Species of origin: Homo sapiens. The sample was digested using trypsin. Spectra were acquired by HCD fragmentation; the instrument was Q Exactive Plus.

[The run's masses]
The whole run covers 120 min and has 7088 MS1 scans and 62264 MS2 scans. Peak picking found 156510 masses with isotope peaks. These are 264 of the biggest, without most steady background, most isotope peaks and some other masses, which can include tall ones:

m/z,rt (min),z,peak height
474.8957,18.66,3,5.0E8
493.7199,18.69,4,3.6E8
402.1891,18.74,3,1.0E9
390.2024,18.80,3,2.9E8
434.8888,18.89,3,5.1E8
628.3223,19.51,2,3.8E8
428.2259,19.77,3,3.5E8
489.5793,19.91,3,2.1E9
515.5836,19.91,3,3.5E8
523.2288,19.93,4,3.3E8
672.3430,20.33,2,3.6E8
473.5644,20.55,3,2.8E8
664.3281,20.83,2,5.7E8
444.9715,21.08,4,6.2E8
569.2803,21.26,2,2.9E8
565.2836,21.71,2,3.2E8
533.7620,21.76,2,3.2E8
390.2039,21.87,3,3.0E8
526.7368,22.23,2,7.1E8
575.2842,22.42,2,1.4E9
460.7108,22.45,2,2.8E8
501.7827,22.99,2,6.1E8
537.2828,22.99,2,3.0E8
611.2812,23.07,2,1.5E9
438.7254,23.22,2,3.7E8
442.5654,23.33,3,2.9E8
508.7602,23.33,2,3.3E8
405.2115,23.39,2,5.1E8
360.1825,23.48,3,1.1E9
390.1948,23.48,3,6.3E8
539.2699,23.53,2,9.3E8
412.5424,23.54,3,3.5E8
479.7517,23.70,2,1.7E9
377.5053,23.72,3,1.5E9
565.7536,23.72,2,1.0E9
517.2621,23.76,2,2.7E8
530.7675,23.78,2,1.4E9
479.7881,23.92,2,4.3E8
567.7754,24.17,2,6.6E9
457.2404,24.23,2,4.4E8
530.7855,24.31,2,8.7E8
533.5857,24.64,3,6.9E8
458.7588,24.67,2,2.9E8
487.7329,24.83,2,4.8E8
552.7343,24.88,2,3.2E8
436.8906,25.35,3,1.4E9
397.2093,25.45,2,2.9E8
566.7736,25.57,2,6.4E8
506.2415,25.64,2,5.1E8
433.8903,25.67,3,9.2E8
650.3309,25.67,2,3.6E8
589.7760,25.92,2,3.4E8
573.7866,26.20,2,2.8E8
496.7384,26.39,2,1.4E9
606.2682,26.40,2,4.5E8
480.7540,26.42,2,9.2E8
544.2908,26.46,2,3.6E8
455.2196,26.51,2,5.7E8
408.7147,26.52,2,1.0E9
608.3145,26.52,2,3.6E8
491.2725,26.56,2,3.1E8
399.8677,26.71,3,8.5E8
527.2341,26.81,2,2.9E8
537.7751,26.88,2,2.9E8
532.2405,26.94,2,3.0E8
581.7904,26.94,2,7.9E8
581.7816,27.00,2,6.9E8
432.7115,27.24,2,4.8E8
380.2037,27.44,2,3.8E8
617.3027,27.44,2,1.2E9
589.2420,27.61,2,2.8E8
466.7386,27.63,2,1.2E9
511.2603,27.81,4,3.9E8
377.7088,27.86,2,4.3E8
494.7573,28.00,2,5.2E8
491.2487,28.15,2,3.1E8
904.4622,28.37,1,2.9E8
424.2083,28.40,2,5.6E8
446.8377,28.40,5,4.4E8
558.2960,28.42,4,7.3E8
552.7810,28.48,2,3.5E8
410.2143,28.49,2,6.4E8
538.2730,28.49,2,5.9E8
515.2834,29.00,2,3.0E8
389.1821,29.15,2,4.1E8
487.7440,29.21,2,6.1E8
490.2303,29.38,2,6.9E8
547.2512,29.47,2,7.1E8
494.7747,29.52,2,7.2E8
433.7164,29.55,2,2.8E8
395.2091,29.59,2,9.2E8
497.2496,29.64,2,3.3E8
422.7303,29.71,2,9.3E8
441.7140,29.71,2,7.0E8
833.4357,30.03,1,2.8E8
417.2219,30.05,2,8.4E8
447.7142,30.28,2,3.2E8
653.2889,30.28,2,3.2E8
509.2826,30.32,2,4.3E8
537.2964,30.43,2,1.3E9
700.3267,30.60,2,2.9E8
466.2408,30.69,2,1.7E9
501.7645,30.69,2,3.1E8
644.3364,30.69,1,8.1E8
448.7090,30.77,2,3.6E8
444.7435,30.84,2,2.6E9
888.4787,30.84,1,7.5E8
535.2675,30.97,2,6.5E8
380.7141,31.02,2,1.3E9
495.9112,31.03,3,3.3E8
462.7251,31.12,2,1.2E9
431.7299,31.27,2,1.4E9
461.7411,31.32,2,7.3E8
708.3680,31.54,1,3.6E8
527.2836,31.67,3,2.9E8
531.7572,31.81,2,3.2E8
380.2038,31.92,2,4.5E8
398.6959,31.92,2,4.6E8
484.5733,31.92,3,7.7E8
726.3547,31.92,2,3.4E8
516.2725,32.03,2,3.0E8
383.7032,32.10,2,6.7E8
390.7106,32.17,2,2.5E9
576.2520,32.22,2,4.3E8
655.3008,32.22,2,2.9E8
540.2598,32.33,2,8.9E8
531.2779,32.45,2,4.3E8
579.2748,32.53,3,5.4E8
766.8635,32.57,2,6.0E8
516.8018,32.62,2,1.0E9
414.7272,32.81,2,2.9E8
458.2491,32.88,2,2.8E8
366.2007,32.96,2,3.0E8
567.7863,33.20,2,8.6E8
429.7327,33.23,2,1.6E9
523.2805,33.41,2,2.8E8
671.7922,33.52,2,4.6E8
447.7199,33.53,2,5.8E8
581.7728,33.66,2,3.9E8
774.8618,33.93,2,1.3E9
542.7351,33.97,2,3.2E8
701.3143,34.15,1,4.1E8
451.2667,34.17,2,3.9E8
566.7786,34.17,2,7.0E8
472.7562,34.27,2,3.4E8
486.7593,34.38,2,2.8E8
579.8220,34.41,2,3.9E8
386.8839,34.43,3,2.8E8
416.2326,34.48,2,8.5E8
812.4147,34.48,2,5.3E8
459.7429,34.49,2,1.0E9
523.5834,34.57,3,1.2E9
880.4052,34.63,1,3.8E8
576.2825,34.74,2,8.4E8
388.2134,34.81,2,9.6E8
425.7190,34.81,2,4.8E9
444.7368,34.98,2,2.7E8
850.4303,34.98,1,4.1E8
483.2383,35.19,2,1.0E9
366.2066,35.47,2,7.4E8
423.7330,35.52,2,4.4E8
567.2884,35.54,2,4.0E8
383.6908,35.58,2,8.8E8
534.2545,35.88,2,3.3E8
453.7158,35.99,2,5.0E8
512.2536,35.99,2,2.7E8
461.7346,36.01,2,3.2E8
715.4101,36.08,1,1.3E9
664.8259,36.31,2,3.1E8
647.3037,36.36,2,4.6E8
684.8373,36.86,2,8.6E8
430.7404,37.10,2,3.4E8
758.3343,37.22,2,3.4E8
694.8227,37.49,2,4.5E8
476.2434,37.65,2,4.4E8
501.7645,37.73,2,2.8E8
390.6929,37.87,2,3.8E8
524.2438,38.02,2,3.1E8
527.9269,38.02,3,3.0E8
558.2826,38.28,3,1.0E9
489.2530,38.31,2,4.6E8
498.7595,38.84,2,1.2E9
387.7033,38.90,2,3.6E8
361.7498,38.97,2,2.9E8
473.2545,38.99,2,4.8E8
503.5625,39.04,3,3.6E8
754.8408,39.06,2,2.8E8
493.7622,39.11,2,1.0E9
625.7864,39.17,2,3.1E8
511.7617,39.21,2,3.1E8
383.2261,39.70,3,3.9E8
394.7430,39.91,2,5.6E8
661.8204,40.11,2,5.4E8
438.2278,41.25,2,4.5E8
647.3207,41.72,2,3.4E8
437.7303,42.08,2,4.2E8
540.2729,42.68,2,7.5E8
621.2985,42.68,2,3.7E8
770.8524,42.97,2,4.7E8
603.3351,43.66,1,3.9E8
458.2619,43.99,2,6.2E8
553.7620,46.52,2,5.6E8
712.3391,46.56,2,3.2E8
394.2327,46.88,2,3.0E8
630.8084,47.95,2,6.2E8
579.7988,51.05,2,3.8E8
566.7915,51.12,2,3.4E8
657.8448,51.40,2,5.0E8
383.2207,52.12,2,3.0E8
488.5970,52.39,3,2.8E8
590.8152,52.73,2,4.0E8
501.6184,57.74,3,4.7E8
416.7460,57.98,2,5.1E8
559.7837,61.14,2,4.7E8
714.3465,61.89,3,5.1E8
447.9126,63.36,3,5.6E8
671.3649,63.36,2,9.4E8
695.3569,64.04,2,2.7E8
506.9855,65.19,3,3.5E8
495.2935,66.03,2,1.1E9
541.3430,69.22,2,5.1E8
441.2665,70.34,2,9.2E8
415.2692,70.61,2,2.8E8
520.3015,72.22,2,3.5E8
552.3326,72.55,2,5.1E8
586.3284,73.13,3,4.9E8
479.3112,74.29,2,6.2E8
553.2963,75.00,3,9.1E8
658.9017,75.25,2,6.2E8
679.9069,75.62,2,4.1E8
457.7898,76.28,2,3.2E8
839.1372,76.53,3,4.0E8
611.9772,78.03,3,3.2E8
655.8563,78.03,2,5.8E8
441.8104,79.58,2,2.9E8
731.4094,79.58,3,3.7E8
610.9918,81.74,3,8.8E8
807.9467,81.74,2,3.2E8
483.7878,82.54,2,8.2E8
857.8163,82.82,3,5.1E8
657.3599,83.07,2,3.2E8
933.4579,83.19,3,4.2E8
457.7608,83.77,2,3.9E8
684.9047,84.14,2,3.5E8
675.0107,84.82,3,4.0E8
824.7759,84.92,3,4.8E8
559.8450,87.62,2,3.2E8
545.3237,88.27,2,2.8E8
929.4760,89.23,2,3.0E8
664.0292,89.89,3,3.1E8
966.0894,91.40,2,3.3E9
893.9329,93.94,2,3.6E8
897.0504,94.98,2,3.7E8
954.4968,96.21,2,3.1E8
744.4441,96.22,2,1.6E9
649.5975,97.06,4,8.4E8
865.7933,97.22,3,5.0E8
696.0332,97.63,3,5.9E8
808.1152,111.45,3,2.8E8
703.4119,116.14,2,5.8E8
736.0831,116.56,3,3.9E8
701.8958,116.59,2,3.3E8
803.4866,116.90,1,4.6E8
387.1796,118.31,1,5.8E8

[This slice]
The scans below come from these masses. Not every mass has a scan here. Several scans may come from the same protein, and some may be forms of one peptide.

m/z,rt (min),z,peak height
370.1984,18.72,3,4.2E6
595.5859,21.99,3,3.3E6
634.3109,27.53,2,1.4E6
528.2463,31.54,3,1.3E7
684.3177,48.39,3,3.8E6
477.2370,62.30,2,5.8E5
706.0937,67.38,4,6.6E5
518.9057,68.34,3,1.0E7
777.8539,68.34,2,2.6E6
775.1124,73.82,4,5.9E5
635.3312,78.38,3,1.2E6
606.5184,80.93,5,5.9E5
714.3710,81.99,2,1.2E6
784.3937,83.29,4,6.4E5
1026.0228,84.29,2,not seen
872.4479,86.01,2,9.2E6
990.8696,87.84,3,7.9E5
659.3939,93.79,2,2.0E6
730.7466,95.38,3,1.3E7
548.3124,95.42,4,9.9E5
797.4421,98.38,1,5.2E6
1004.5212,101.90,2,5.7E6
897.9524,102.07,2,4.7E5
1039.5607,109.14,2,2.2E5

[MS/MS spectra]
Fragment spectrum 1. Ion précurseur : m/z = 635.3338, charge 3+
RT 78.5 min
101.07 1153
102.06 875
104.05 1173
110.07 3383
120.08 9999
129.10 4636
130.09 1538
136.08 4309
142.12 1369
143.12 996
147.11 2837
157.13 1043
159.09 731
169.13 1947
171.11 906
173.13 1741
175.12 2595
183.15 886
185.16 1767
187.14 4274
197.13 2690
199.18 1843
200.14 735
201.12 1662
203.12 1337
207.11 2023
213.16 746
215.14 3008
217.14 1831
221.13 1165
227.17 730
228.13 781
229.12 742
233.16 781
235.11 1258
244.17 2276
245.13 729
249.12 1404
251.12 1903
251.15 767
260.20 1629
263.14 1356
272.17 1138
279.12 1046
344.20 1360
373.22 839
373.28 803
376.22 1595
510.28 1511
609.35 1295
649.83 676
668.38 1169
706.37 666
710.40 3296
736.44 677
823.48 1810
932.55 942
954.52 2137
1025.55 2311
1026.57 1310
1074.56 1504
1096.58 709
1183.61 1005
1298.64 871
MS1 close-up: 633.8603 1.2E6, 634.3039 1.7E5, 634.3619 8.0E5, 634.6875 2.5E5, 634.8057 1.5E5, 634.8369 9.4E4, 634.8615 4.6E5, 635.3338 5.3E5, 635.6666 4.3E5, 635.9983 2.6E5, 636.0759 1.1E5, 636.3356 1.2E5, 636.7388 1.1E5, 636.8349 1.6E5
Candidate: ITFMLDSAAMITVHTPR (confidence 99%)
Source protein: Ubiquitin-like domain-containing CTD phosphatase 1 (UBLCP1, Q8WVY7)
Fragment assignments:
* 175.12 = y1
* 272.17 = y2
* 373.22 = y3
* 510.28 = y4
* 609.35 = y5
* 710.40 = y6
* 823.48 = y7
* 954.52 = y8
* 1025.55 = y9
* 1096.58 = y10
* 1183.61 = y11
* 1298.64 = y12
* 649.83 = y12^2
* 706.37 = y13^2
* 215.14 = b2
* 197.13 = b2-H2O
* 344.20 = b3-H2O
* 187.14 = a2
* 173.13 = int TV-CO
* 201.12 = int TV
* 217.14 = int ML-CO
* 221.13 = int TF-CO
* 229.12 = int LD
* 245.13 = int ML
* 249.12 = int TF
* 251.12 = int FM-CO
* 279.12 = int FM
* 104.05 = imm M
* 110.07 = imm H
* 120.08 = imm F

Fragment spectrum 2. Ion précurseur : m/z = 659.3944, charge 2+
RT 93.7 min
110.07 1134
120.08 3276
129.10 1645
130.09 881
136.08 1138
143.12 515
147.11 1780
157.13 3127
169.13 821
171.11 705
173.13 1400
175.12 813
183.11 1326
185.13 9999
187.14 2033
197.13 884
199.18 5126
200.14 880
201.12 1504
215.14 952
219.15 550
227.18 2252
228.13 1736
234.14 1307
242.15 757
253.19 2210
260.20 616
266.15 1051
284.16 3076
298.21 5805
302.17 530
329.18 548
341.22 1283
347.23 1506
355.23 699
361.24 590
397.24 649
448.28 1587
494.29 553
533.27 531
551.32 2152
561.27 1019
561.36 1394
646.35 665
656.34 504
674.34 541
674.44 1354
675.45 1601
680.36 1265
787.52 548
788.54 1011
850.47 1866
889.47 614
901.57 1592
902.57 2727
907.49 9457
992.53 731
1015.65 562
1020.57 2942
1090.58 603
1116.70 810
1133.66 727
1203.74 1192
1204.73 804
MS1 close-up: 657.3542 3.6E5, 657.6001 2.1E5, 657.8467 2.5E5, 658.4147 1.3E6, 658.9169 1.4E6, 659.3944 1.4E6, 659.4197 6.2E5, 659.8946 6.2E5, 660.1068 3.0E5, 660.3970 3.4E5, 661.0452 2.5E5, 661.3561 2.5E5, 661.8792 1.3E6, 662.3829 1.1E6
Candidate: LALIGGLEGFLSK (confidence 99%)
Source protein: Pentatricopeptide repeat-containing protein 1, mitochondrial (PTCD1, O75127)
Fragment assignments:
* 147.11 = y1
* 234.14 = y2
* 347.23 = y3
* 551.32 = y5
* 680.36 = y6
* 850.47 = y8
* 907.49 = y9
* 1020.57 = y10
* 1133.66 = y11
* 185.13 = b2
* 298.21 = b3
* 129.10 = y1-H2O
* 130.09 = y1-NH3
* 889.47 = y9-H2O
* 157.13 = a2
* 143.12 = int IG-CO
* 171.11 = int IG
* 199.18 = int LI-CO
* 227.18 = int LI
* 228.13 = int IGG
* 341.22 = int LIGG
* 355.23 = int ALIG
* 120.08 = imm F
Probably co-isolated: ISTINILLSTLK/2 at m/z 658.42, with b2 201.12, y2 260.20, b3 302.17, y3 361.24, y4 448.28, y5 561.36, y6 674.44, y7 787.52, y8 901.57

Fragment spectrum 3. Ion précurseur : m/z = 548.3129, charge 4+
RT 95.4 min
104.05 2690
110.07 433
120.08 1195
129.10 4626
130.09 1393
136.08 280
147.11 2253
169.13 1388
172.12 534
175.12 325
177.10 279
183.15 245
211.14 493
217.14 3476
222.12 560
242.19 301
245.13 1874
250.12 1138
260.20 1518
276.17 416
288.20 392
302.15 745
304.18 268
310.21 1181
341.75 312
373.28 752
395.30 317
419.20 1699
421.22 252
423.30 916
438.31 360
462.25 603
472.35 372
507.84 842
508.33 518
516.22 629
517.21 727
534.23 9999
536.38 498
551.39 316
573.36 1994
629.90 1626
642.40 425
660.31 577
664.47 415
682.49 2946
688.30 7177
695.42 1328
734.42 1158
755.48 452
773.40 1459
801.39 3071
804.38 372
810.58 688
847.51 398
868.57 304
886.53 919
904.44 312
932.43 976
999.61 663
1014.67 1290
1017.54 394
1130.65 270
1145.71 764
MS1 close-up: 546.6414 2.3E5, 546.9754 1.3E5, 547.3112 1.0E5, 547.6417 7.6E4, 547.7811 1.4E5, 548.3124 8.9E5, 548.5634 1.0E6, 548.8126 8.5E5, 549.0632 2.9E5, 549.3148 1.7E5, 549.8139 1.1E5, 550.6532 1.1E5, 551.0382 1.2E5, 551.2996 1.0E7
Candidate: RFDDPGLMLMGFKPLVLLK (confidence 99%)
Source protein: X-ray repair cross-complementing protein 6 (XRCC6, P12956)
Fragment assignments:
* 147.11 = y1
* 260.20 = y2
* 373.28 = y3
* 472.35 = y4
* 682.49 = y6
* 341.75 = y6^2
* 810.58 = y7
* 1014.67 = y9
* 507.84 = y9^2
* 1145.71 = y10
* 573.36 = y10^2
* 629.90 = y11^2
* 695.42 = y12^2
* 304.18 = b2
* 419.20 = b3
* 534.23 = b4
* 688.30 = b6
* 801.39 = b7
* 932.43 = b8
* 129.10 = y1-H2O
* 130.09 = y1-NH3
* 242.19 = y2-H2O
* 516.22 = b4-H2O
* 517.21 = b4-NH3
* 660.31 = a6
* 773.40 = a7
* 904.44 = a8
* 183.15 = int PL-CO
* 211.14 = int PL
* 217.14 = int LM-CO
* 245.13 = int LM
* 276.17 = int FK
* 302.15 = int GLM
* 310.21 = int PLV
* 423.30 = int PLVL
* 438.31 = int KPLV
* 536.38 = int PLVLL
* 104.05 = imm M
* 120.08 = imm F

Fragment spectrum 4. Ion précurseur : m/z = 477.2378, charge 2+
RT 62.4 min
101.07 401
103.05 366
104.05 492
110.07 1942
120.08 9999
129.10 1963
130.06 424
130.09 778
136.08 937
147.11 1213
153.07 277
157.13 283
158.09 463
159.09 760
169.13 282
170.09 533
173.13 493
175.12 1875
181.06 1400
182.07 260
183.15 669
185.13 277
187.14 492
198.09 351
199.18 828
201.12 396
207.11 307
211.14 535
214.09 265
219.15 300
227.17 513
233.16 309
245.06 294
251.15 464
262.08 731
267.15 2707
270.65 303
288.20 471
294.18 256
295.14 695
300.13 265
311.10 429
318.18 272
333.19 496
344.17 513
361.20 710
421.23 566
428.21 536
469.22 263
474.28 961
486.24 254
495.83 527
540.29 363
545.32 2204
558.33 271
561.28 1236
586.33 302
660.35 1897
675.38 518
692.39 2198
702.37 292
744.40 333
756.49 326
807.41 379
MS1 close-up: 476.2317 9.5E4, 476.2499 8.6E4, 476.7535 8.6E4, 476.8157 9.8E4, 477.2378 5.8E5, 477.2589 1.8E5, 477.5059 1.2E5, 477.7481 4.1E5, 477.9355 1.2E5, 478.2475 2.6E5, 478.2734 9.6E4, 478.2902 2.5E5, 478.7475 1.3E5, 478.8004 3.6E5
Candidate: NM(ox)FAIWR (confidence 99%)
Source protein: Large ribosomal subunit protein uL16m (MRPL16, Q9NX20)
Fragment assignments:
* 175.12 = y1
* 361.20 = y2
* 474.28 = y3
* 545.32 = y4
* 692.39 = y5
* 262.08 = b2
* 158.09 = y1-NH3
* 344.17 = y2-NH3
* 198.09 = b2-CH4SO
* 245.06 = b2-NH3
* 157.13 = int AI-CO
* 185.13 = int AI
* 104.05 = imm M
* 120.08 = imm F
* 159.09 = imm W

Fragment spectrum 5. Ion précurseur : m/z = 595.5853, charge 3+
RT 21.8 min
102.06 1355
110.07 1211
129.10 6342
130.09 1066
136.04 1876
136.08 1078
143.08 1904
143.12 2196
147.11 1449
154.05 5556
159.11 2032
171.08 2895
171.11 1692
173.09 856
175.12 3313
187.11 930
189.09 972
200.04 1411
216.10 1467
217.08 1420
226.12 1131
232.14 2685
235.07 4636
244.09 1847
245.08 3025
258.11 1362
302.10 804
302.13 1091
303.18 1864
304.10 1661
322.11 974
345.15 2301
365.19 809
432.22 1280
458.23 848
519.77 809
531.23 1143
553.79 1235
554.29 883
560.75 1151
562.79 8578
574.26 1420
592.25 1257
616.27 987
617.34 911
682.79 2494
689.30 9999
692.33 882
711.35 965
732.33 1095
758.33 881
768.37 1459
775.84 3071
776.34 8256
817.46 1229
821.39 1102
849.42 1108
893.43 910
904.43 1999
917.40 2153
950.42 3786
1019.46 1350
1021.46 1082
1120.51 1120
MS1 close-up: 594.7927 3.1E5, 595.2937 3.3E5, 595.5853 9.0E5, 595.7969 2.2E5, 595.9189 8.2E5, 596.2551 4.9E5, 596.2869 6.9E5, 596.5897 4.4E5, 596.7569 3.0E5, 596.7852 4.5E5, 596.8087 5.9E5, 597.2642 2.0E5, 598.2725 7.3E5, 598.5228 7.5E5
Candidate: SM(ox)SVDETDKSPC(cam)EAGR (confidence 99%)
Source protein: Cordon-bleu protein-like 1 (COBLL1, Q53SF7)
Fragment assignments:
* 175.12 = y1
* 232.14 = y2
* 303.18 = y3
* 432.22 = y4
* 592.25 = y5
* 689.30 = y6
* 345.15 = y6^2
* 776.34 = y7
* 904.43 = y8
* 1019.46 = y9
* 1120.51 = y10
* 560.75 = y10^2
* 682.79 = y12^2
* 775.84 = y14^2
* 235.07 = b2
* 322.11 = b3
* 758.33 = y7-H2O
* 616.27 = y11-H2O^2
* 171.08 = b2-CH4SO
* 258.11 = b3-CH4SO
* 304.10 = b3-H2O
* 574.26 = precursor-CH4SO^3
* 159.11 = int SV-CO
* 187.11 = int SV
* 189.09 = int TD-CO
* 217.08 = int TD
* 245.08 = int DE
* 302.13 = int SVD
* 102.06 = imm E

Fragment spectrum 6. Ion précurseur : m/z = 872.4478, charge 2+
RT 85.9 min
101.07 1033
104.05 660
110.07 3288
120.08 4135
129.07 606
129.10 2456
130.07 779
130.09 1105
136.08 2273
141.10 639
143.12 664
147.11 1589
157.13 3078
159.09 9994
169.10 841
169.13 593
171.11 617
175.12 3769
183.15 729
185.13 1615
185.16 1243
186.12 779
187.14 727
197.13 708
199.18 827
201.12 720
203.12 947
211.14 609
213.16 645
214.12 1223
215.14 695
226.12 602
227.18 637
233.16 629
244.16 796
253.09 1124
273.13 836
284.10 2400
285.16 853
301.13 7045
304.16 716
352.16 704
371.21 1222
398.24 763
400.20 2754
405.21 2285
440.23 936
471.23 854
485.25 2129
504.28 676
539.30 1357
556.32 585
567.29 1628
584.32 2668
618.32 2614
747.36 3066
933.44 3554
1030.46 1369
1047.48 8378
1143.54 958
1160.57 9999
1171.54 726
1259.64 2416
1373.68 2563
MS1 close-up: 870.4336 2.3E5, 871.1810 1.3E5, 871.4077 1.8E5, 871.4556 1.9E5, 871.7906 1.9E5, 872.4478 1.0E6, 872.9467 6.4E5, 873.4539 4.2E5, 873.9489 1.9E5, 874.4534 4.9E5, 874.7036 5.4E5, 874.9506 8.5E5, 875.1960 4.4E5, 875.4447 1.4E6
Candidate: AIWNVINWENVTER (confidence 99%)
Source protein: Superoxide dismutase [Mn], mitochondrial (SOD2, P04179)
Fragment assignments:
* 175.12 = y1
* 304.16 = y2
* 405.21 = y3
* 504.28 = y4
* 618.32 = y5
* 747.36 = y6
* 933.44 = y7
* 1047.48 = y8
* 1160.57 = y9
* 1259.64 = y10
* 1373.68 = y11
* 185.13 = b2
* 371.21 = b3
* 485.25 = b4
* 584.32 = b5
* 1030.46 = y8-NH3
* 1143.54 = y9-NH3
* 567.29 = b5-NH3
* 157.13 = a2
* 556.32 = a5
* 185.16 = int VI-CO
* 186.12 = int NV-CO
* 201.12 = int VT
* 213.16 = int VI
* 214.12 = int NV
* 273.13 = int WN-CO
* 301.13 = int WN
* 400.20 = int WNV
* 159.09 = imm W

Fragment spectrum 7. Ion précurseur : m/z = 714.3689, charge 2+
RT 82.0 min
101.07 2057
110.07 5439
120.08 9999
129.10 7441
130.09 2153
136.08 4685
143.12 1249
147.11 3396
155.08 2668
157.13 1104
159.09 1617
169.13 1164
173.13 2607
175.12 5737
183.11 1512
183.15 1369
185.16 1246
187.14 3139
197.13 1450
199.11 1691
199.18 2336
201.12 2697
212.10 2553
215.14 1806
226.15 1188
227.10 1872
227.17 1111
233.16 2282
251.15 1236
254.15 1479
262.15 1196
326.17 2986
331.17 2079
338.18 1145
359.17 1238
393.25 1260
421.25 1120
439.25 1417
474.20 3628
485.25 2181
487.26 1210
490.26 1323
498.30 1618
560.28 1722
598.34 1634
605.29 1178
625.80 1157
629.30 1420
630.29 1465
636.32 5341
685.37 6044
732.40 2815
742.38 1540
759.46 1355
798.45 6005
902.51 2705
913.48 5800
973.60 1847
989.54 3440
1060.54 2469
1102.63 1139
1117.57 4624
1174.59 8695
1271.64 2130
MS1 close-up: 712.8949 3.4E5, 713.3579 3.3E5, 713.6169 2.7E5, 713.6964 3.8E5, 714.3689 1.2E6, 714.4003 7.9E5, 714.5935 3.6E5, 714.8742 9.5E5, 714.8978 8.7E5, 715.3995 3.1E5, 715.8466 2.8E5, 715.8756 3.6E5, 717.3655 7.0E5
Candidate: K(fo)PGGFDISLFYR (confidence 50%); (fo)-KPGGFDISLFYR (confidence 40%)
Source protein: X-ray repair cross-complementing protein 6 (XRCC6, P12956)
Fragment assignments for the leading candidate:
* 175.12 = y1
* 338.18 = y2
* 485.25 = y3
* 598.34 = y4
* 685.37 = y5
* 798.45 = y6
* 913.48 = y7
* 1060.54 = y8
* 1117.57 = y9
* 1174.59 = y10
* 1271.64 = y11
* 636.32 = y11^2
* 254.15 = b2
* 630.29 = b6
* 129.10 = a1
* 226.15 = a2
* 155.08 = int PG
* 173.13 = int IS-CO
* 183.11 = int IS-H2O
* 201.12 = int IS
* 212.10 = int PGG
* 359.17 = int PGGF
* 474.20 = int PGGFD
* 120.08 = imm F
* 136.08 = imm Y

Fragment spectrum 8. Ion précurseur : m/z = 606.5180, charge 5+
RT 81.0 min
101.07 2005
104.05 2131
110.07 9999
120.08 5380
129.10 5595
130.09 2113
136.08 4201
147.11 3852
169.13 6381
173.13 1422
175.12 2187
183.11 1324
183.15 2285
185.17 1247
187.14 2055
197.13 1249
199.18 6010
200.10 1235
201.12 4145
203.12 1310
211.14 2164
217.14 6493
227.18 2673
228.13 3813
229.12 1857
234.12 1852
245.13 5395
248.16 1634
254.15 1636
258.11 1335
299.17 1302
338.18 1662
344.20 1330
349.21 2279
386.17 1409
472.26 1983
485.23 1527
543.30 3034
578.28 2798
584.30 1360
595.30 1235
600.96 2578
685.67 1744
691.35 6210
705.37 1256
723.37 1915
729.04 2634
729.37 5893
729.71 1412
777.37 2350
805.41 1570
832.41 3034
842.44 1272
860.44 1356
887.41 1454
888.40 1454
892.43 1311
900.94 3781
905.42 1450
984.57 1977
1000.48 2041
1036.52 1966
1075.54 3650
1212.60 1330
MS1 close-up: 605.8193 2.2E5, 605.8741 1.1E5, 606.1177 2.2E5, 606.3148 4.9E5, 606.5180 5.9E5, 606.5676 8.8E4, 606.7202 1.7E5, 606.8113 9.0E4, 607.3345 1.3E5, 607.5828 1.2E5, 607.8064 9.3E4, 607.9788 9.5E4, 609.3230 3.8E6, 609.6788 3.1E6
Candidate: LMVQAADLLSAIHNSLHHGIQAQNDTTK with an M+2 precursor (confidence 99%)
Source protein: N-alpha-acetyltransferase 35, NatC auxiliary subunit (NAA35, Q5VZE5)
Fragment assignments:
* 147.11 = y1
* 248.16 = y2
* 349.21 = y3
* 578.28 = y5
* 777.37 = y7
* 1075.54 = y10
* 1212.60 = y11
* 832.41 = y15^2
* 900.94 = y16^2
* 600.96 = y16^3
* 1036.52 = y19^2
* 691.35 = y19^3
* 729.04 = y20^3
* 245.13 = b2
* 344.20 = b3
* 472.26 = b4
* 543.30 = b5
* 729.37 = b7
* 842.44 = b8
* 129.10 = y1-H2O
* 130.09 = y1-NH3
* 888.40 = y8-NH3
* 892.43 = y16-NH3^2
* 217.14 = a2
* 173.13 = int LS-CO
* 183.11 = int LS-H2O
* 199.18 = int LL-CO
* 200.10 = int QA
* 201.12 = int LS
* 227.18 = int LL
* 228.13 = int VQ
* 229.12 = int DL
* 258.11 = int AAD
* 299.17 = int VQA
* 338.18 = int SLH
* 386.17 = int QAAD
* 101.07 = imm Q
* 104.05 = imm M
* 110.07 = imm H

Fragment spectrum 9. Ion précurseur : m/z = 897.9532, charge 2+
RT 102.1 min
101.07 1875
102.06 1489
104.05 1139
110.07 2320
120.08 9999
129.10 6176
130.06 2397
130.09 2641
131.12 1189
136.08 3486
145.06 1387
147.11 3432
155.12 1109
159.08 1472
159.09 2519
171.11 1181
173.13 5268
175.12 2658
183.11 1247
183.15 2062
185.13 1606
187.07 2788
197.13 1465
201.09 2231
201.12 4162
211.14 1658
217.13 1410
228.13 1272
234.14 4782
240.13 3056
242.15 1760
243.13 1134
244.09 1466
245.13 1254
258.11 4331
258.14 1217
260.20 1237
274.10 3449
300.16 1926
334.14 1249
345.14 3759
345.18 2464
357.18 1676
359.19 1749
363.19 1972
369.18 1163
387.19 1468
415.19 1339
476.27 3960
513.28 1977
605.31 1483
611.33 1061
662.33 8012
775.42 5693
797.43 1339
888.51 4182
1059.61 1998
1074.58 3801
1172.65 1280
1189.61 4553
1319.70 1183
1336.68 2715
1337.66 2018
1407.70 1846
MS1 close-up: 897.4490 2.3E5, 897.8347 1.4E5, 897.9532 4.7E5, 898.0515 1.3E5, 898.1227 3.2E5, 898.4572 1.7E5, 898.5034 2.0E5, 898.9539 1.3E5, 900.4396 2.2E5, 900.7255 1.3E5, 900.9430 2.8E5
Candidate: not identified

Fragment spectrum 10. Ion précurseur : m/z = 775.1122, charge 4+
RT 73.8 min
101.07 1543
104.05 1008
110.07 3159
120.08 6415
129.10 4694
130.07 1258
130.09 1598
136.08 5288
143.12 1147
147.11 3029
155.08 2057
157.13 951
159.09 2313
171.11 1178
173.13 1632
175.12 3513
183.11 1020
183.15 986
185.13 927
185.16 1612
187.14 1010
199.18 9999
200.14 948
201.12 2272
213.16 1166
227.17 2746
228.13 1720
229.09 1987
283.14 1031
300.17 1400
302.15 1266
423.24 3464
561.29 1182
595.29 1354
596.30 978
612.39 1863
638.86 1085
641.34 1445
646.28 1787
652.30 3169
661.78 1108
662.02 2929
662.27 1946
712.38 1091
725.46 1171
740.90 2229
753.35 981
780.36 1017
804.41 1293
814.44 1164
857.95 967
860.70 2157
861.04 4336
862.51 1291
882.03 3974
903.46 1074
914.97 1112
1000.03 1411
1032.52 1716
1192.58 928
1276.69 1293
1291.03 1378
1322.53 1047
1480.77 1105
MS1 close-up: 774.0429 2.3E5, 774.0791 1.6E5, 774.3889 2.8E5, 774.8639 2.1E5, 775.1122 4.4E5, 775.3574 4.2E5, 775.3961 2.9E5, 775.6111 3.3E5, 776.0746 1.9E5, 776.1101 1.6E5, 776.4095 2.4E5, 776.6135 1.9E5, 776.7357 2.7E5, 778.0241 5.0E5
Candidate: not identified

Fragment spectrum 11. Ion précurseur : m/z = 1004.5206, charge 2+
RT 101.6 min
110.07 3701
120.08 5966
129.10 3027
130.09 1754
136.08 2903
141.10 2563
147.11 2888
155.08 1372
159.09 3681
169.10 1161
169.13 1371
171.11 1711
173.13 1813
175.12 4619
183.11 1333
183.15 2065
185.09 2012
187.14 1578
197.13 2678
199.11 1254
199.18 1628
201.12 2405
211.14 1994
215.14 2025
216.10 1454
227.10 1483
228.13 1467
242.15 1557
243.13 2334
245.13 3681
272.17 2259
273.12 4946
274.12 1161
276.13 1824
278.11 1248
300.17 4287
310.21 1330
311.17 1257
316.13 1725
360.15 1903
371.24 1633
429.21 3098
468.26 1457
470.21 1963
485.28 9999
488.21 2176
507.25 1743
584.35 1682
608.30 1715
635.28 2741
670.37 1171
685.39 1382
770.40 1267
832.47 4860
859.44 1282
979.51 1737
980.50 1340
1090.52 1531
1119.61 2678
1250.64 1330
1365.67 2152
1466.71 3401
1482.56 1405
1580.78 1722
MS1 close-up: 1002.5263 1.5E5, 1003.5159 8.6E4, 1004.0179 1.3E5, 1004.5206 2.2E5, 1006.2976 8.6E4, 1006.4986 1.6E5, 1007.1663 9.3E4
Candidate: LWELTDMSSIFTVPNVR (confidence 99%)
Source protein: Cyclin-dependent kinase 14 (CDK14, O94921)
Fragment assignments:
* 175.12 = y1
* 485.28 = y4
* 584.35 = y5
* 685.39 = y6
* 832.47 = y7
* 1119.61 = y10
* 1250.64 = y11
* 1365.67 = y12
* 1466.71 = y13
* 300.17 = b2
* 429.21 = b3
* 468.26 = y4-NH3
* 272.17 = a2
* 311.17 = int VPN
* 120.08 = imm F
* 159.09 = imm W

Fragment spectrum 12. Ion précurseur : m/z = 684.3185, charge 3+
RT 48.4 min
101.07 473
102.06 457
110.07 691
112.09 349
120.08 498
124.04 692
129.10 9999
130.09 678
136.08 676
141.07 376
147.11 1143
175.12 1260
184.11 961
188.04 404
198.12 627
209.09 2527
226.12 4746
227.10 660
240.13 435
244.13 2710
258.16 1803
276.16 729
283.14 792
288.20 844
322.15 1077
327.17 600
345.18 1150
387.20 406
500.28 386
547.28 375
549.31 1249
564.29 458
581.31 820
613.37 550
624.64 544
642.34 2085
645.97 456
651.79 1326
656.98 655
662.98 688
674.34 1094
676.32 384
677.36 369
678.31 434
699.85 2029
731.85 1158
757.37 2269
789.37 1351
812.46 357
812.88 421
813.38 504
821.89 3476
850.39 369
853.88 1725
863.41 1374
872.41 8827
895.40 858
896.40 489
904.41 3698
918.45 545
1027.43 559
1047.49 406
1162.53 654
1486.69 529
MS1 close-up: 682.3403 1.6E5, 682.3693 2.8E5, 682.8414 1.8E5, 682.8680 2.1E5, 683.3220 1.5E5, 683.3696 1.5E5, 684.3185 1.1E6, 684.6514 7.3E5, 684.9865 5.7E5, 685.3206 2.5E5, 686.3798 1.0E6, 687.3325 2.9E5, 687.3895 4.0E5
Candidate: DKTEDDADREAQLLEM(ox)R (confidence 99%)
Source protein: Kinesin-like protein KIF13B (KIF13B, Q9NQT8)
Fragment assignments:
* 175.12 = y1
* 322.15 = y2
* 564.29 = y4
* 581.31 = y9^2
* 674.34 = y11^2
* 731.85 = y12^2
* 789.37 = y13^2
* 853.88 = y14^2
* 904.41 = y15^2
* 645.97 = y16^3
* 244.13 = b2
* 345.18 = b3
* 258.16 = y2-CH4SO
* 387.20 = y3-CH4SO
* 500.28 = y4-CH4SO
* 613.37 = y5-CH4SO
* 549.31 = y9-CH4SO^2
* 642.34 = y11-CH4SO^2
* 699.85 = y12-CH4SO^2
* 757.37 = y13-CH4SO^2
* 821.89 = y14-CH4SO^2
* 872.41 = y15-CH4SO^2
* 895.40 = y15-H2O^2
* 226.12 = b2-H2O
* 227.10 = b2-NH3
* 327.17 = b3-H2O
* 662.98 = precursor-CH4SO^3
* 678.31 = precursor-H2O^3
* 101.07 = imm Q
* 102.06 = imm E
* 112.09 = imm R-NH3

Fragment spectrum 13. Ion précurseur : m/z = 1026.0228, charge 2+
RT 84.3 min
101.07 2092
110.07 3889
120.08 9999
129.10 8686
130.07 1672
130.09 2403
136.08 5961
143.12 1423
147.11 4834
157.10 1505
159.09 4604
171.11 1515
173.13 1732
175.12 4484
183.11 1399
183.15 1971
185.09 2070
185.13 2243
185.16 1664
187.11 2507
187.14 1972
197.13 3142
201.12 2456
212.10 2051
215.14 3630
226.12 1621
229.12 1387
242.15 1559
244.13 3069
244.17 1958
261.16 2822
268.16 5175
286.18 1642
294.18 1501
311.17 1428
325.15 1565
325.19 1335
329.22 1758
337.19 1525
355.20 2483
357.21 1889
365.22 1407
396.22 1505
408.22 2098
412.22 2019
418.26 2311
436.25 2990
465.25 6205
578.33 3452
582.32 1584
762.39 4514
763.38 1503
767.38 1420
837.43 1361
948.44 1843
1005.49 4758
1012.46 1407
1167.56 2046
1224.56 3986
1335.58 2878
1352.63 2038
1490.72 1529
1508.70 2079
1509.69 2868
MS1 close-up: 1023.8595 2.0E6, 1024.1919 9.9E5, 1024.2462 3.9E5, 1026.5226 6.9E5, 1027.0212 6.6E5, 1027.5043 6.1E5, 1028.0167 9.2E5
Candidate: LTAASVGVQGSGWGW(ox)LGFNK (confidence 70%)
Source protein: Superoxide dismutase [Mn], mitochondrial (SOD2, P04179), if the peptide is right
Fragment assignments:
* 147.11 = y1
* 261.16 = y2
* 408.22 = y3
* 465.25 = y4
* 578.33 = y5
* 837.43 = y7
* 1167.56 = y10
* 1224.56 = y11
* 1352.63 = y12
* 1508.70 = y14
* 215.14 = b2
* 286.18 = b3
* 357.21 = b4
* 129.10 = y1-H2O
* 130.09 = y1-NH3
* 244.13 = y2-NH3
* 763.38 = y6-NH3
* 1490.72 = y14-H2O
* 197.13 = b2-H2O
* 268.16 = b3-H2O
* 582.32 = b7-H2O
* 187.14 = a2
* 329.22 = a4
* 143.12 = int LG-CO
* 157.10 = int VG
* 171.11 = int LG
* 187.11 = int SV
* 101.07 = imm Q
* 120.08 = imm F
* 159.09 = imm W

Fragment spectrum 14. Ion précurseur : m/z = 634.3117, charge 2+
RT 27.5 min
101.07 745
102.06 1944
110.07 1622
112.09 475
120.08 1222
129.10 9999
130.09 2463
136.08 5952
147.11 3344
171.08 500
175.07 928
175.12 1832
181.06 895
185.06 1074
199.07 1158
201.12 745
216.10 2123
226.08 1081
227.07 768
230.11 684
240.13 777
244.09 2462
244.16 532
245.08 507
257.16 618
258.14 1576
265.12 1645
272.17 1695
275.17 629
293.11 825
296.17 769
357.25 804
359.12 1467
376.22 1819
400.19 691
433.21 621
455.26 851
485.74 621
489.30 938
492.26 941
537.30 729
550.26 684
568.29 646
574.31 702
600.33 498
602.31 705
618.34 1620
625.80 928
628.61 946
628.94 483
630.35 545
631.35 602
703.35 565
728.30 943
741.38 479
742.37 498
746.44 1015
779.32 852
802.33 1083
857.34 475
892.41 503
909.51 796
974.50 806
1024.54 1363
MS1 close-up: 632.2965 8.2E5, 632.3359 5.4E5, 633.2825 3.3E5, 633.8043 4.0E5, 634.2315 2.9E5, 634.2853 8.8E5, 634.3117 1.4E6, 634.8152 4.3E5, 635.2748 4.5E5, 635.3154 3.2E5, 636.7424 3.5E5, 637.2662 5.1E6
Candidate: NEDYKEITQK (confidence 99%)
Source protein: Synaptojanin-2 (SYNJ2, O15056)
Fragment assignments:
* 147.11 = y1
* 275.17 = y2
* 376.22 = y3
* 489.30 = y4
* 618.34 = y5
* 746.44 = y6
* 909.51 = y7
* 455.26 = y7^2
* 1024.54 = y8
* 244.09 = b2
* 359.12 = b3
* 779.32 = b6
* 892.41 = b7
* 129.10 = y1-H2O
* 130.09 = y1-NH3
* 257.16 = y2-H2O
* 258.14 = y2-NH3
* 600.33 = y5-H2O
* 568.29 = y9-H2O^2
* 226.08 = b2-H2O
* 227.07 = b2-NH3
* 216.10 = a2
* 625.80 = precursor-NH3^2
* 230.11 = int TQ
* 245.08 = int ED
* 101.07 = imm Q
* 102.06 = imm E
* 136.08 = imm Y

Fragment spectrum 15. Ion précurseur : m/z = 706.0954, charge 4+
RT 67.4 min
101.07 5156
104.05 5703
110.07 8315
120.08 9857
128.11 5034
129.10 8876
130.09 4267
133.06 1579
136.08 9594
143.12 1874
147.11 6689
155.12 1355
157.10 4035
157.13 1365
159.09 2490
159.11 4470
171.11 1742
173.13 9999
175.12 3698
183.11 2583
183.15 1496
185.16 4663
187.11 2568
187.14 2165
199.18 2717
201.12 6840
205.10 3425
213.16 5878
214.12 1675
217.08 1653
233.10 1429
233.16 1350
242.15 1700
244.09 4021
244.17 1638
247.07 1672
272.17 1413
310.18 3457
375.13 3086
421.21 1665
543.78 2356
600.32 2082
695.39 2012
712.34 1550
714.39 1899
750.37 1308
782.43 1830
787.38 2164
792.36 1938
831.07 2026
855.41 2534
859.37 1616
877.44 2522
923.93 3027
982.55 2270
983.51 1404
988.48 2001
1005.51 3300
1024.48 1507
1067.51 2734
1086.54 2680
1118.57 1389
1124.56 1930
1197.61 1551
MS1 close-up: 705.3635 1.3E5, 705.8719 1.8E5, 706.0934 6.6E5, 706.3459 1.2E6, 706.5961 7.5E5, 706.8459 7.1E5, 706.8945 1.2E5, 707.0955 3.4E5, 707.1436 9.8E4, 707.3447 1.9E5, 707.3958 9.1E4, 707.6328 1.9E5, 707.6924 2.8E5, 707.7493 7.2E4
Candidate: VTMDQLSTVHHEMGHIQYYLQYK (confidence 90%)
Source protein: Angiotensin-converting enzyme (ACE, P12821)
Fragment assignments:
* 147.11 = y1
* 310.18 = y2
* 714.39 = y5
* 877.44 = y6
* 1005.51 = y7
* 1118.57 = y8
* 855.41 = y13^2
* 923.93 = y14^2
* 1067.51 = y17^2
* 201.12 = b2
* 129.10 = y1-H2O
* 130.09 = y1-NH3
* 421.21 = y3-NH3
* 988.48 = y7-NH3
* 183.11 = b2-H2O
* 859.37 = b8-NH3
* 173.13 = a2
* 375.13 = int MDQ
* 101.07 = imm Q
* 104.05 = imm M
* 110.07 = imm H
* 136.08 = imm Y

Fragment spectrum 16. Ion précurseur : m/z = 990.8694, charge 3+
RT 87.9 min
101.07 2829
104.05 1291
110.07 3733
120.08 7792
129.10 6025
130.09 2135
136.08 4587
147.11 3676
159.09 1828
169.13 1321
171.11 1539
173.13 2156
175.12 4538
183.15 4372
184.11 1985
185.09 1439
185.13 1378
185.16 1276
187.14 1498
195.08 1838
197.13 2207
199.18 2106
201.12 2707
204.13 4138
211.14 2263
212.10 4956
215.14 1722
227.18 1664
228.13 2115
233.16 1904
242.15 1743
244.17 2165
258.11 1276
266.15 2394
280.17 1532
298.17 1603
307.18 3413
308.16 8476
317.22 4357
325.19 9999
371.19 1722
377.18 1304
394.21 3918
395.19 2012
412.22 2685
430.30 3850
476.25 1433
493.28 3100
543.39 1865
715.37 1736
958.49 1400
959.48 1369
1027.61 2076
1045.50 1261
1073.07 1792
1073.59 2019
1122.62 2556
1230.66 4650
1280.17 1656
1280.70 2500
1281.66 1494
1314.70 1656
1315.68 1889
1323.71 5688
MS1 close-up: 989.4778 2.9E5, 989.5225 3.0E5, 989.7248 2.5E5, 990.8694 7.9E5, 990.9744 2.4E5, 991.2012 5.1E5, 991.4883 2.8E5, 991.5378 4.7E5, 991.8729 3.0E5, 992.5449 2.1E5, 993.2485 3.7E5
Candidate: NPISVTDVGRPFTSGQTSVNIQELLLGK (confidence 90%)
Source protein: Zinc finger protein 805 (ZNF805, Q5CZA5)
Fragment assignments:
* 147.11 = y1
* 204.13 = y2
* 317.22 = y3
* 430.30 = y4
* 543.39 = y5
* 1027.61 = y9
* 1122.62 = y21^2
* 1230.66 = y23^2
* 1323.71 = y25^2
* 212.10 = b2
* 325.19 = b3
* 412.22 = b4
* 129.10 = y1-H2O
* 130.09 = y1-NH3
* 1314.70 = y25-H2O^2
* 195.08 = b2-NH3
* 307.18 = b3-H2O
* 308.16 = b3-NH3
* 394.21 = b4-H2O
* 395.19 = b4-NH3
* 493.28 = b5-H2O
* 184.11 = a2
* 171.11 = int LG
* 173.13 = int IS-CO
* 183.15 = int PI-CO
* 199.18 = int LL-CO
* 201.12 = int IS
* 211.14 = int PI
* 227.18 = int LL
* 228.13 = int NI
* 242.15 = int IQ
* 258.11 = int QE
* 280.17 = int PIS-H2O
* 298.17 = int PIS
* 371.19 = int IQE
* 101.07 = imm Q
* 120.08 = imm F

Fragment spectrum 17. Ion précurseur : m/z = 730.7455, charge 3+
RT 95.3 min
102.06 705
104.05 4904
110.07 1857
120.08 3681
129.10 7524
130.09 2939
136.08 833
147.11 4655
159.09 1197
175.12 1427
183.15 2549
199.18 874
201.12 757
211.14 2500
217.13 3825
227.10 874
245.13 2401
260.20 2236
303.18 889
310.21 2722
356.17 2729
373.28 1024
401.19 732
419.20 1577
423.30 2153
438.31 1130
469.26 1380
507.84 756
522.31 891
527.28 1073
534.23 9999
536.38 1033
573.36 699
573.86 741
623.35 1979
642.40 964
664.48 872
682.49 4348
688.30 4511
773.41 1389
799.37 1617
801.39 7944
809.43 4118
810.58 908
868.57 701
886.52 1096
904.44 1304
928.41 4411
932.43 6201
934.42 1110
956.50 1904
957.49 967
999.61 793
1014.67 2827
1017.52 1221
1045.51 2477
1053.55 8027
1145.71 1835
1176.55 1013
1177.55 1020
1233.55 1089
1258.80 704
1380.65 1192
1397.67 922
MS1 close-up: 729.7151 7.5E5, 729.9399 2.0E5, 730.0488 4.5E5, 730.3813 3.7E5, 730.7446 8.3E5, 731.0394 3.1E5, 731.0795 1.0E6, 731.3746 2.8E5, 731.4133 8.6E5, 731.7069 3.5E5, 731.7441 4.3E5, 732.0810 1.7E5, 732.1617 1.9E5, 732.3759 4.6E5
The same neutral mass as scan 3, at another charge and at about the same time. Recurring here: that scan's y2, y3, y6, y7, y9, y9^2, y10 and y10^2.
Candidate: RFDDPGLMLMGFKPLVLLK (confidence 99%)
Source protein: X-ray repair cross-complementing protein 6 (XRCC6, P12956)
Fragment assignments:
* 147.11 = y1
* 260.20 = y2
* 373.28 = y3
* 682.49 = y6
* 810.58 = y7
* 1014.67 = y9
* 507.84 = y9^2
* 1145.71 = y10
* 573.36 = y10^2
* 1258.80 = y11
* 886.52 = y16^2
* 419.20 = b3
* 534.23 = b4
* 688.30 = b6
* 801.39 = b7
* 401.19 = b7^2
* 932.43 = b8
* 1045.51 = b9
* 1176.55 = b10
* 1380.65 = b12
* 129.10 = y1-H2O
* 130.09 = y1-NH3
* 904.44 = a8
* 1017.52 = a9
* 183.15 = int PL-CO
* 211.14 = int PL
* 310.21 = int PLV
* 423.30 = int PLVL
* 438.31 = int KPLV
* 536.38 = int PLVLL
* 104.05 = imm M
* 120.08 = imm F
* 573.86 = y10^2 isotope
* 1177.55 = b10 isotope
Probably co-isolated: AFHITNDEPIPFWTFLSR/3 at m/z 731.04, with y1 175.12, b3 356.17, b4 469.26, y4 522.31, y5 623.35, b7 799.37, y6 809.43, b8 928.41, y7 956.50, y8 1053.55

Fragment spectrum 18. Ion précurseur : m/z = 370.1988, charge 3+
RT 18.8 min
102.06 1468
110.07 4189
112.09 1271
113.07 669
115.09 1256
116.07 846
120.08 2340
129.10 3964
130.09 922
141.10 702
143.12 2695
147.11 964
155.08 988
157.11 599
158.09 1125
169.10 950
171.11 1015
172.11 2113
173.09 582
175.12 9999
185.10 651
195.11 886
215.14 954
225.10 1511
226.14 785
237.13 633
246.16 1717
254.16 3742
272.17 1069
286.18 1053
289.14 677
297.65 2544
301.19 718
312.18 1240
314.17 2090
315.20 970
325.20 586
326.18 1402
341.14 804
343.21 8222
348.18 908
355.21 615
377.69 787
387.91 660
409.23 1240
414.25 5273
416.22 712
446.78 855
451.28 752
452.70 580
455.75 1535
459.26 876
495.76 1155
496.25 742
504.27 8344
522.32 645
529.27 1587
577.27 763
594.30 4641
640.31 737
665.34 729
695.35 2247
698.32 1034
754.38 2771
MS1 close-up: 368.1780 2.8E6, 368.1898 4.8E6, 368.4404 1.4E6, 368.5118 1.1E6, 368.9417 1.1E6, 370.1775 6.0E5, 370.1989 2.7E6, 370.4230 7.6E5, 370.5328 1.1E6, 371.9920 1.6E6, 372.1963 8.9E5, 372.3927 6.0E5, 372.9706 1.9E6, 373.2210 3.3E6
Candidate: TPRPQDAPAR (confidence 99%)
Source protein: Cordon-bleu protein-like 1 (COBLL1, Q53SF7)
Fragment assignments:
* 175.12 = y1
* 246.16 = y2
* 343.21 = y3
* 172.11 = y3^2
* 414.25 = y4
* 529.27 = y5
* 754.38 = y7
* 377.69 = y7^2
* 455.75 = y8^2
* 504.27 = y9^2
* 355.21 = b3
* 695.35 = b6
* 348.18 = b6^2
* 157.11 = y1-H2O
* 158.09 = y1-NH3
* 325.20 = y3-H2O
* 326.18 = y3-NH3
* 640.31 = y6-NH3
* 495.76 = y9-NH3^2
* 171.11 = a2
* 141.10 = int AP-CO
* 169.10 = int AP
* 254.16 = int PR
* 341.14 = int PQD
* 594.30 = int PRPQD
* 665.34 = int PRPQDA
* 112.09 = imm R-NH3

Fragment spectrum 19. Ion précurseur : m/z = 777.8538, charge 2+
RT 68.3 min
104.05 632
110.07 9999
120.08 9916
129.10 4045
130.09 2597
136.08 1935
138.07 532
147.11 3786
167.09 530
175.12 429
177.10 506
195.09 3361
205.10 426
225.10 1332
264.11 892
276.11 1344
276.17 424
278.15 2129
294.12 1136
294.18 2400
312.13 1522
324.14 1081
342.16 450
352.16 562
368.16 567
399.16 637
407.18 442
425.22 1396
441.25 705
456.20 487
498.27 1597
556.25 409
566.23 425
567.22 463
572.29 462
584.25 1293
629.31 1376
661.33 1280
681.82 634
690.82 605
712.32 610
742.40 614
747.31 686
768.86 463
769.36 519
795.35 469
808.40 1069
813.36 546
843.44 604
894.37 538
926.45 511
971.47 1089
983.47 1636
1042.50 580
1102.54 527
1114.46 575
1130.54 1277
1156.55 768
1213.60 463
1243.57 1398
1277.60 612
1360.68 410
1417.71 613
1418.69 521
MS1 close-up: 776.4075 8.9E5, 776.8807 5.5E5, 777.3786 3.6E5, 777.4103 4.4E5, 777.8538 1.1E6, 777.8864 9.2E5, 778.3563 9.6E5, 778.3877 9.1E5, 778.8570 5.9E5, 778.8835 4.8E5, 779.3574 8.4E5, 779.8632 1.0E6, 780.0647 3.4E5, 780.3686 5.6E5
Candidate: SSHSNAYFYGFFK (confidence 99%)
Source protein: CAAX prenyl protease 1 homolog (ZMPSTE24, O75844)
Fragment assignments:
* 147.11 = y1
* 294.18 = y2
* 441.25 = y3
* 498.27 = y4
* 661.33 = y5
* 808.40 = y6
* 971.47 = y7
* 1042.50 = y8
* 1156.55 = y9
* 1243.57 = y10
* 690.82 = y11^2
* 312.13 = b3
* 399.16 = b4
* 584.25 = b6
* 747.31 = b7
* 894.37 = b8
* 1114.46 = b10
* 129.10 = y1-H2O
* 130.09 = y1-NH3
* 276.17 = y2-H2O
* 681.82 = y11-H2O^2
* 294.12 = b3-H2O
* 566.23 = b6-H2O
* 567.22 = b6-NH3
* 556.25 = a6
* 177.10 = int GF-CO
* 205.10 = int GF
* 225.10 = int SH
* 352.16 = int GFF
* 368.16 = int FYG
* 110.07 = imm H
* 120.08 = imm F
* 136.08 = imm Y
Probably co-isolated: HGFNQQTLGFFMK/2 at m/z 777.89, with b2 195.09, y2 278.15, b3 342.16, y3 425.22, b4 456.20, y4 572.29, y5 629.31, b6 712.32, y6 742.40, b7 813.36, y7 843.44, b8 926.45, b9 983.47, b10 1130.54, y10 1213.60, b11 1277.60, y11 1360.68

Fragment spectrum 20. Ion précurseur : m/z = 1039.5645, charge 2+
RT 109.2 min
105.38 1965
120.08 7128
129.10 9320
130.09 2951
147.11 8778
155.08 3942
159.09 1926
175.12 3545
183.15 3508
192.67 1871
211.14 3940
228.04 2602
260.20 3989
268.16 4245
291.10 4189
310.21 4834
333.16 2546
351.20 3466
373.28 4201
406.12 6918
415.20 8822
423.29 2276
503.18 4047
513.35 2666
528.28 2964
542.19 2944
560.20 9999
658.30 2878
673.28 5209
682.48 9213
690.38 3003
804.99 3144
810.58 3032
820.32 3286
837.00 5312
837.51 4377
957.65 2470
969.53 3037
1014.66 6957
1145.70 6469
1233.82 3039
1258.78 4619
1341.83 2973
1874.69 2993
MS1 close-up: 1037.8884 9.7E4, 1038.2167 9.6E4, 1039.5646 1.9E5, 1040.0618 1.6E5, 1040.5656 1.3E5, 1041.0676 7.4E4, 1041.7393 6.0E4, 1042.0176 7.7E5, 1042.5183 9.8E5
Compared with scan 17, the neutral mass is about 112.10 Da lighter. The peaks in common include scan 17's y1, y2, y3, y6, y7, y9, y10 and y11. Moved by the same mass: scan 17's b8 to 820.32 (b7 here).
Candidate: (fo)-FDDPGLM(ox)LMGFKPLVLLK (confidence 90%)
Source protein: X-ray repair cross-complementing protein 6 (XRCC6, P12956)
Fragment assignments:
* 147.11 = y1
* 260.20 = y2
* 373.28 = y3
* 682.48 = y6
* 810.58 = y7
* 957.65 = y8
* 1014.66 = y9
* 1145.70 = y10
* 1258.78 = y11
* 837.00 = y15^2
* 291.10 = b2
* 406.12 = b3
* 503.18 = b4
* 560.20 = b5
* 673.28 = b6
* 820.32 = b7
* 129.10 = y1-H2O
* 130.09 = y1-NH3
* 1341.83 = y12-CH4SO
* 804.99 = y15-CH4SO^2
* 542.19 = b5-H2O
* 155.08 = int PG
* 183.15 = int PL-CO
* 211.14 = int PL
* 268.16 = int PGL
* 310.21 = int PLV
* 415.20 = int PGLM(ox)
* 528.28 = int PGLM(ox)L
* 120.08 = imm F

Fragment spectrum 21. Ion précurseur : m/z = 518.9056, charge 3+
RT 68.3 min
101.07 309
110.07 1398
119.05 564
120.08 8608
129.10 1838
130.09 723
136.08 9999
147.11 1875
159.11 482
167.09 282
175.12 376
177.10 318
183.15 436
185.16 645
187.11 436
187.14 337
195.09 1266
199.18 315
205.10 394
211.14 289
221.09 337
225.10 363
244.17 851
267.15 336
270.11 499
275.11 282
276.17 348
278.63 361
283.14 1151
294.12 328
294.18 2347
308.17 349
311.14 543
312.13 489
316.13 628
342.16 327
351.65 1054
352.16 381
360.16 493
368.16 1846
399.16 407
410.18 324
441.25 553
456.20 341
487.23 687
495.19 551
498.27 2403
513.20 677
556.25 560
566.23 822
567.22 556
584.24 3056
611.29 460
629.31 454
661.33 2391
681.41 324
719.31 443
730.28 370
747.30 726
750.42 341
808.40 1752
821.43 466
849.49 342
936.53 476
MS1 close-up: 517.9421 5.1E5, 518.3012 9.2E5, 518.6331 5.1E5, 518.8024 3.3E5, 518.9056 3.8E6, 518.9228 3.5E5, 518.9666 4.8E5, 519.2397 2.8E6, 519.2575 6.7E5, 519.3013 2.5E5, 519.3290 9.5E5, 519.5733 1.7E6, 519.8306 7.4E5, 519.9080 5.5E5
Same neutral mass as scan 19, at another charge and at about the same time. Shared peaks include that scan's b6, b7, y1, y2, y3, y4, y5 and y6.
Candidate: SSHSNAYFYGFFK (confidence 99%)
Source protein: CAAX prenyl protease 1 homolog (ZMPSTE24, O75844)
Fragment assignments:
* 147.11 = y1
* 294.18 = y2
* 441.25 = y3
* 498.27 = y4
* 661.33 = y5
* 808.40 = y6
* 312.13 = b3
* 399.16 = b4
* 513.20 = b5
* 584.24 = b6
* 747.30 = b7
* 129.10 = y1-H2O
* 130.09 = y1-NH3
* 276.17 = y2-H2O
* 294.12 = b3-H2O
* 495.19 = b5-H2O
* 566.23 = b6-H2O
* 567.22 = b6-NH3
* 730.28 = b7-NH3
* 556.25 = a6
* 719.31 = a7
* 177.10 = int GF-CO
* 205.10 = int GF
* 221.09 = int YG
* 225.10 = int SH
* 283.14 = int YF-CO
* 311.14 = int YF
* 368.16 = int FYG
* 410.18 = int HSNA
* 110.07 = imm H
* 120.08 = imm F
* 136.08 = imm Y

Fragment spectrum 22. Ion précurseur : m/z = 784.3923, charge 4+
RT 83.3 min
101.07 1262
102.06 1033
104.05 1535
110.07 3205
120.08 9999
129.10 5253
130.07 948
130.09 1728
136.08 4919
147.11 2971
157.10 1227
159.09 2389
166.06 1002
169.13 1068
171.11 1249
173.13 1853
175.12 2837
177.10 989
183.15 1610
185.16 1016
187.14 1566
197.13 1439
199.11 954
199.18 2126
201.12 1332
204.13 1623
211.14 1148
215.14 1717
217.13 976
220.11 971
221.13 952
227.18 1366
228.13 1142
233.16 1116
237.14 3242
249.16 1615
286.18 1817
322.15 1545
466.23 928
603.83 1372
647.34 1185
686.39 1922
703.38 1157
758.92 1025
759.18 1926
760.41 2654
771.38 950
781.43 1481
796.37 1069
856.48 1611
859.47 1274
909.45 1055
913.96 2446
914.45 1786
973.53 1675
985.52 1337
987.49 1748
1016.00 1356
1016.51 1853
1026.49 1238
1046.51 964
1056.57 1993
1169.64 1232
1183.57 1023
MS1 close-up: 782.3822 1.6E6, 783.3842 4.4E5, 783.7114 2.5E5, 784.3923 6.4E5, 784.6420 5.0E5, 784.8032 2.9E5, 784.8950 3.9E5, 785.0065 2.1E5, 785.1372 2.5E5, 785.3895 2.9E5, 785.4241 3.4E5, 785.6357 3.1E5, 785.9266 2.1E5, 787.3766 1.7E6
Candidate: VHPLAGQGVNMGFGDISSLAHHLSTAAFN(deam)GK (confidence 98%)
Source protein: Ubiquinone biosynthesis monooxygenase COQ6, mitochondrial (COQ6, Q9Y2Z9)
Fragment assignments:
* 147.11 = y1
* 204.13 = y2
* 466.23 = y4
* 796.37 = y8
* 909.45 = y9
* 1046.51 = y10
* 1183.57 = y11
* 771.38 = y15^2
* 913.96 = y18^2
* 987.49 = y19^2
* 1016.00 = y20^2
* 237.14 = b2
* 703.38 = b7
* 760.41 = b8
* 859.47 = b9
* 973.53 = b10
* 129.10 = y1-H2O
* 130.09 = y1-NH3
* 101.07 = imm Q
* 104.05 = imm M
* 110.07 = imm H
* 120.08 = imm F

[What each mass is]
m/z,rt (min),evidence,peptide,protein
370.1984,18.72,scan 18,TPRPQDAPAR,COBLL1
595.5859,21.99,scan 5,SM(ox)SVDETDKSPC(cam)EAGR,COBLL1
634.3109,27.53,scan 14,NEDYKEITQK,SYNJ2
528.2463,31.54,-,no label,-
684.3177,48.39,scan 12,DKTEDDADREAQLLEM(ox)R,KIF13B
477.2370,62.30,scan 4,NM(ox)FAIWR,MRPL16
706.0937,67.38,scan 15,VTMDQLSTVHHEMGHIQYYLQYK,ACE
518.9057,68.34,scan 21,SSHSNAYFYGFFK,ZMPSTE24
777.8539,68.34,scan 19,SSHSNAYFYGFFK,ZMPSTE24
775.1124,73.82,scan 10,no label,-
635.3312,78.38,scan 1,ITFMLDSAAMITVHTPR,UBLCP1
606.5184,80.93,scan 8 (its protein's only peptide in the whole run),LMVQAADLLSAIHNSLHHGIQAQNDTTK with an M+2 precursor,NAA35 (rests on one peptide)
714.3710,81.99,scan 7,K(fo)PGGFDISLFYR (site uncertain),XRCC6
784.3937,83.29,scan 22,VHPLAGQGVNMGFGDISSLAHHLSTAAFN(deam)GK,COQ6
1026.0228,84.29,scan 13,LTAASVGVQGSGWGW(ox)LGFNK (uncertain),"SOD2, if the peptide is right"
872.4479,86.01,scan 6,AIWNVINWENVTER,SOD2
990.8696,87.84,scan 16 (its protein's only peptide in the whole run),NPISVTDVGRPFTSGQTSVNIQELLLGK,ZNF805 (rests on one peptide)
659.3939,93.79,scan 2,LALIGGLEGFLSK,PTCD1
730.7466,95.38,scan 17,RFDDPGLMLMGFKPLVLLK,XRCC6
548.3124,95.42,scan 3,RFDDPGLMLMGFKPLVLLK,XRCC6
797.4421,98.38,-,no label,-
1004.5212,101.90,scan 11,LWELTDMSSIFTVPNVR,CDK14
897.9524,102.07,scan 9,no label,-
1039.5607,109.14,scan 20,(fo)-FDDPGLM(ox)LMGFKPLVLLK,XRCC6

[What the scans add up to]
- Scans 3, 7, 17 and 20: 3 peptides of X-ray repair cross-complementing protein 6 (XRCC6, P12956). These scans cover residues 207-218 and 339-357 of its 609 residues.
- Scans 5 and 18: 2 peptides of Cordon-bleu protein-like 1 (COBLL1, Q53SF7). These scans cover residues 5-14 and 324-339 of its 1128 residues.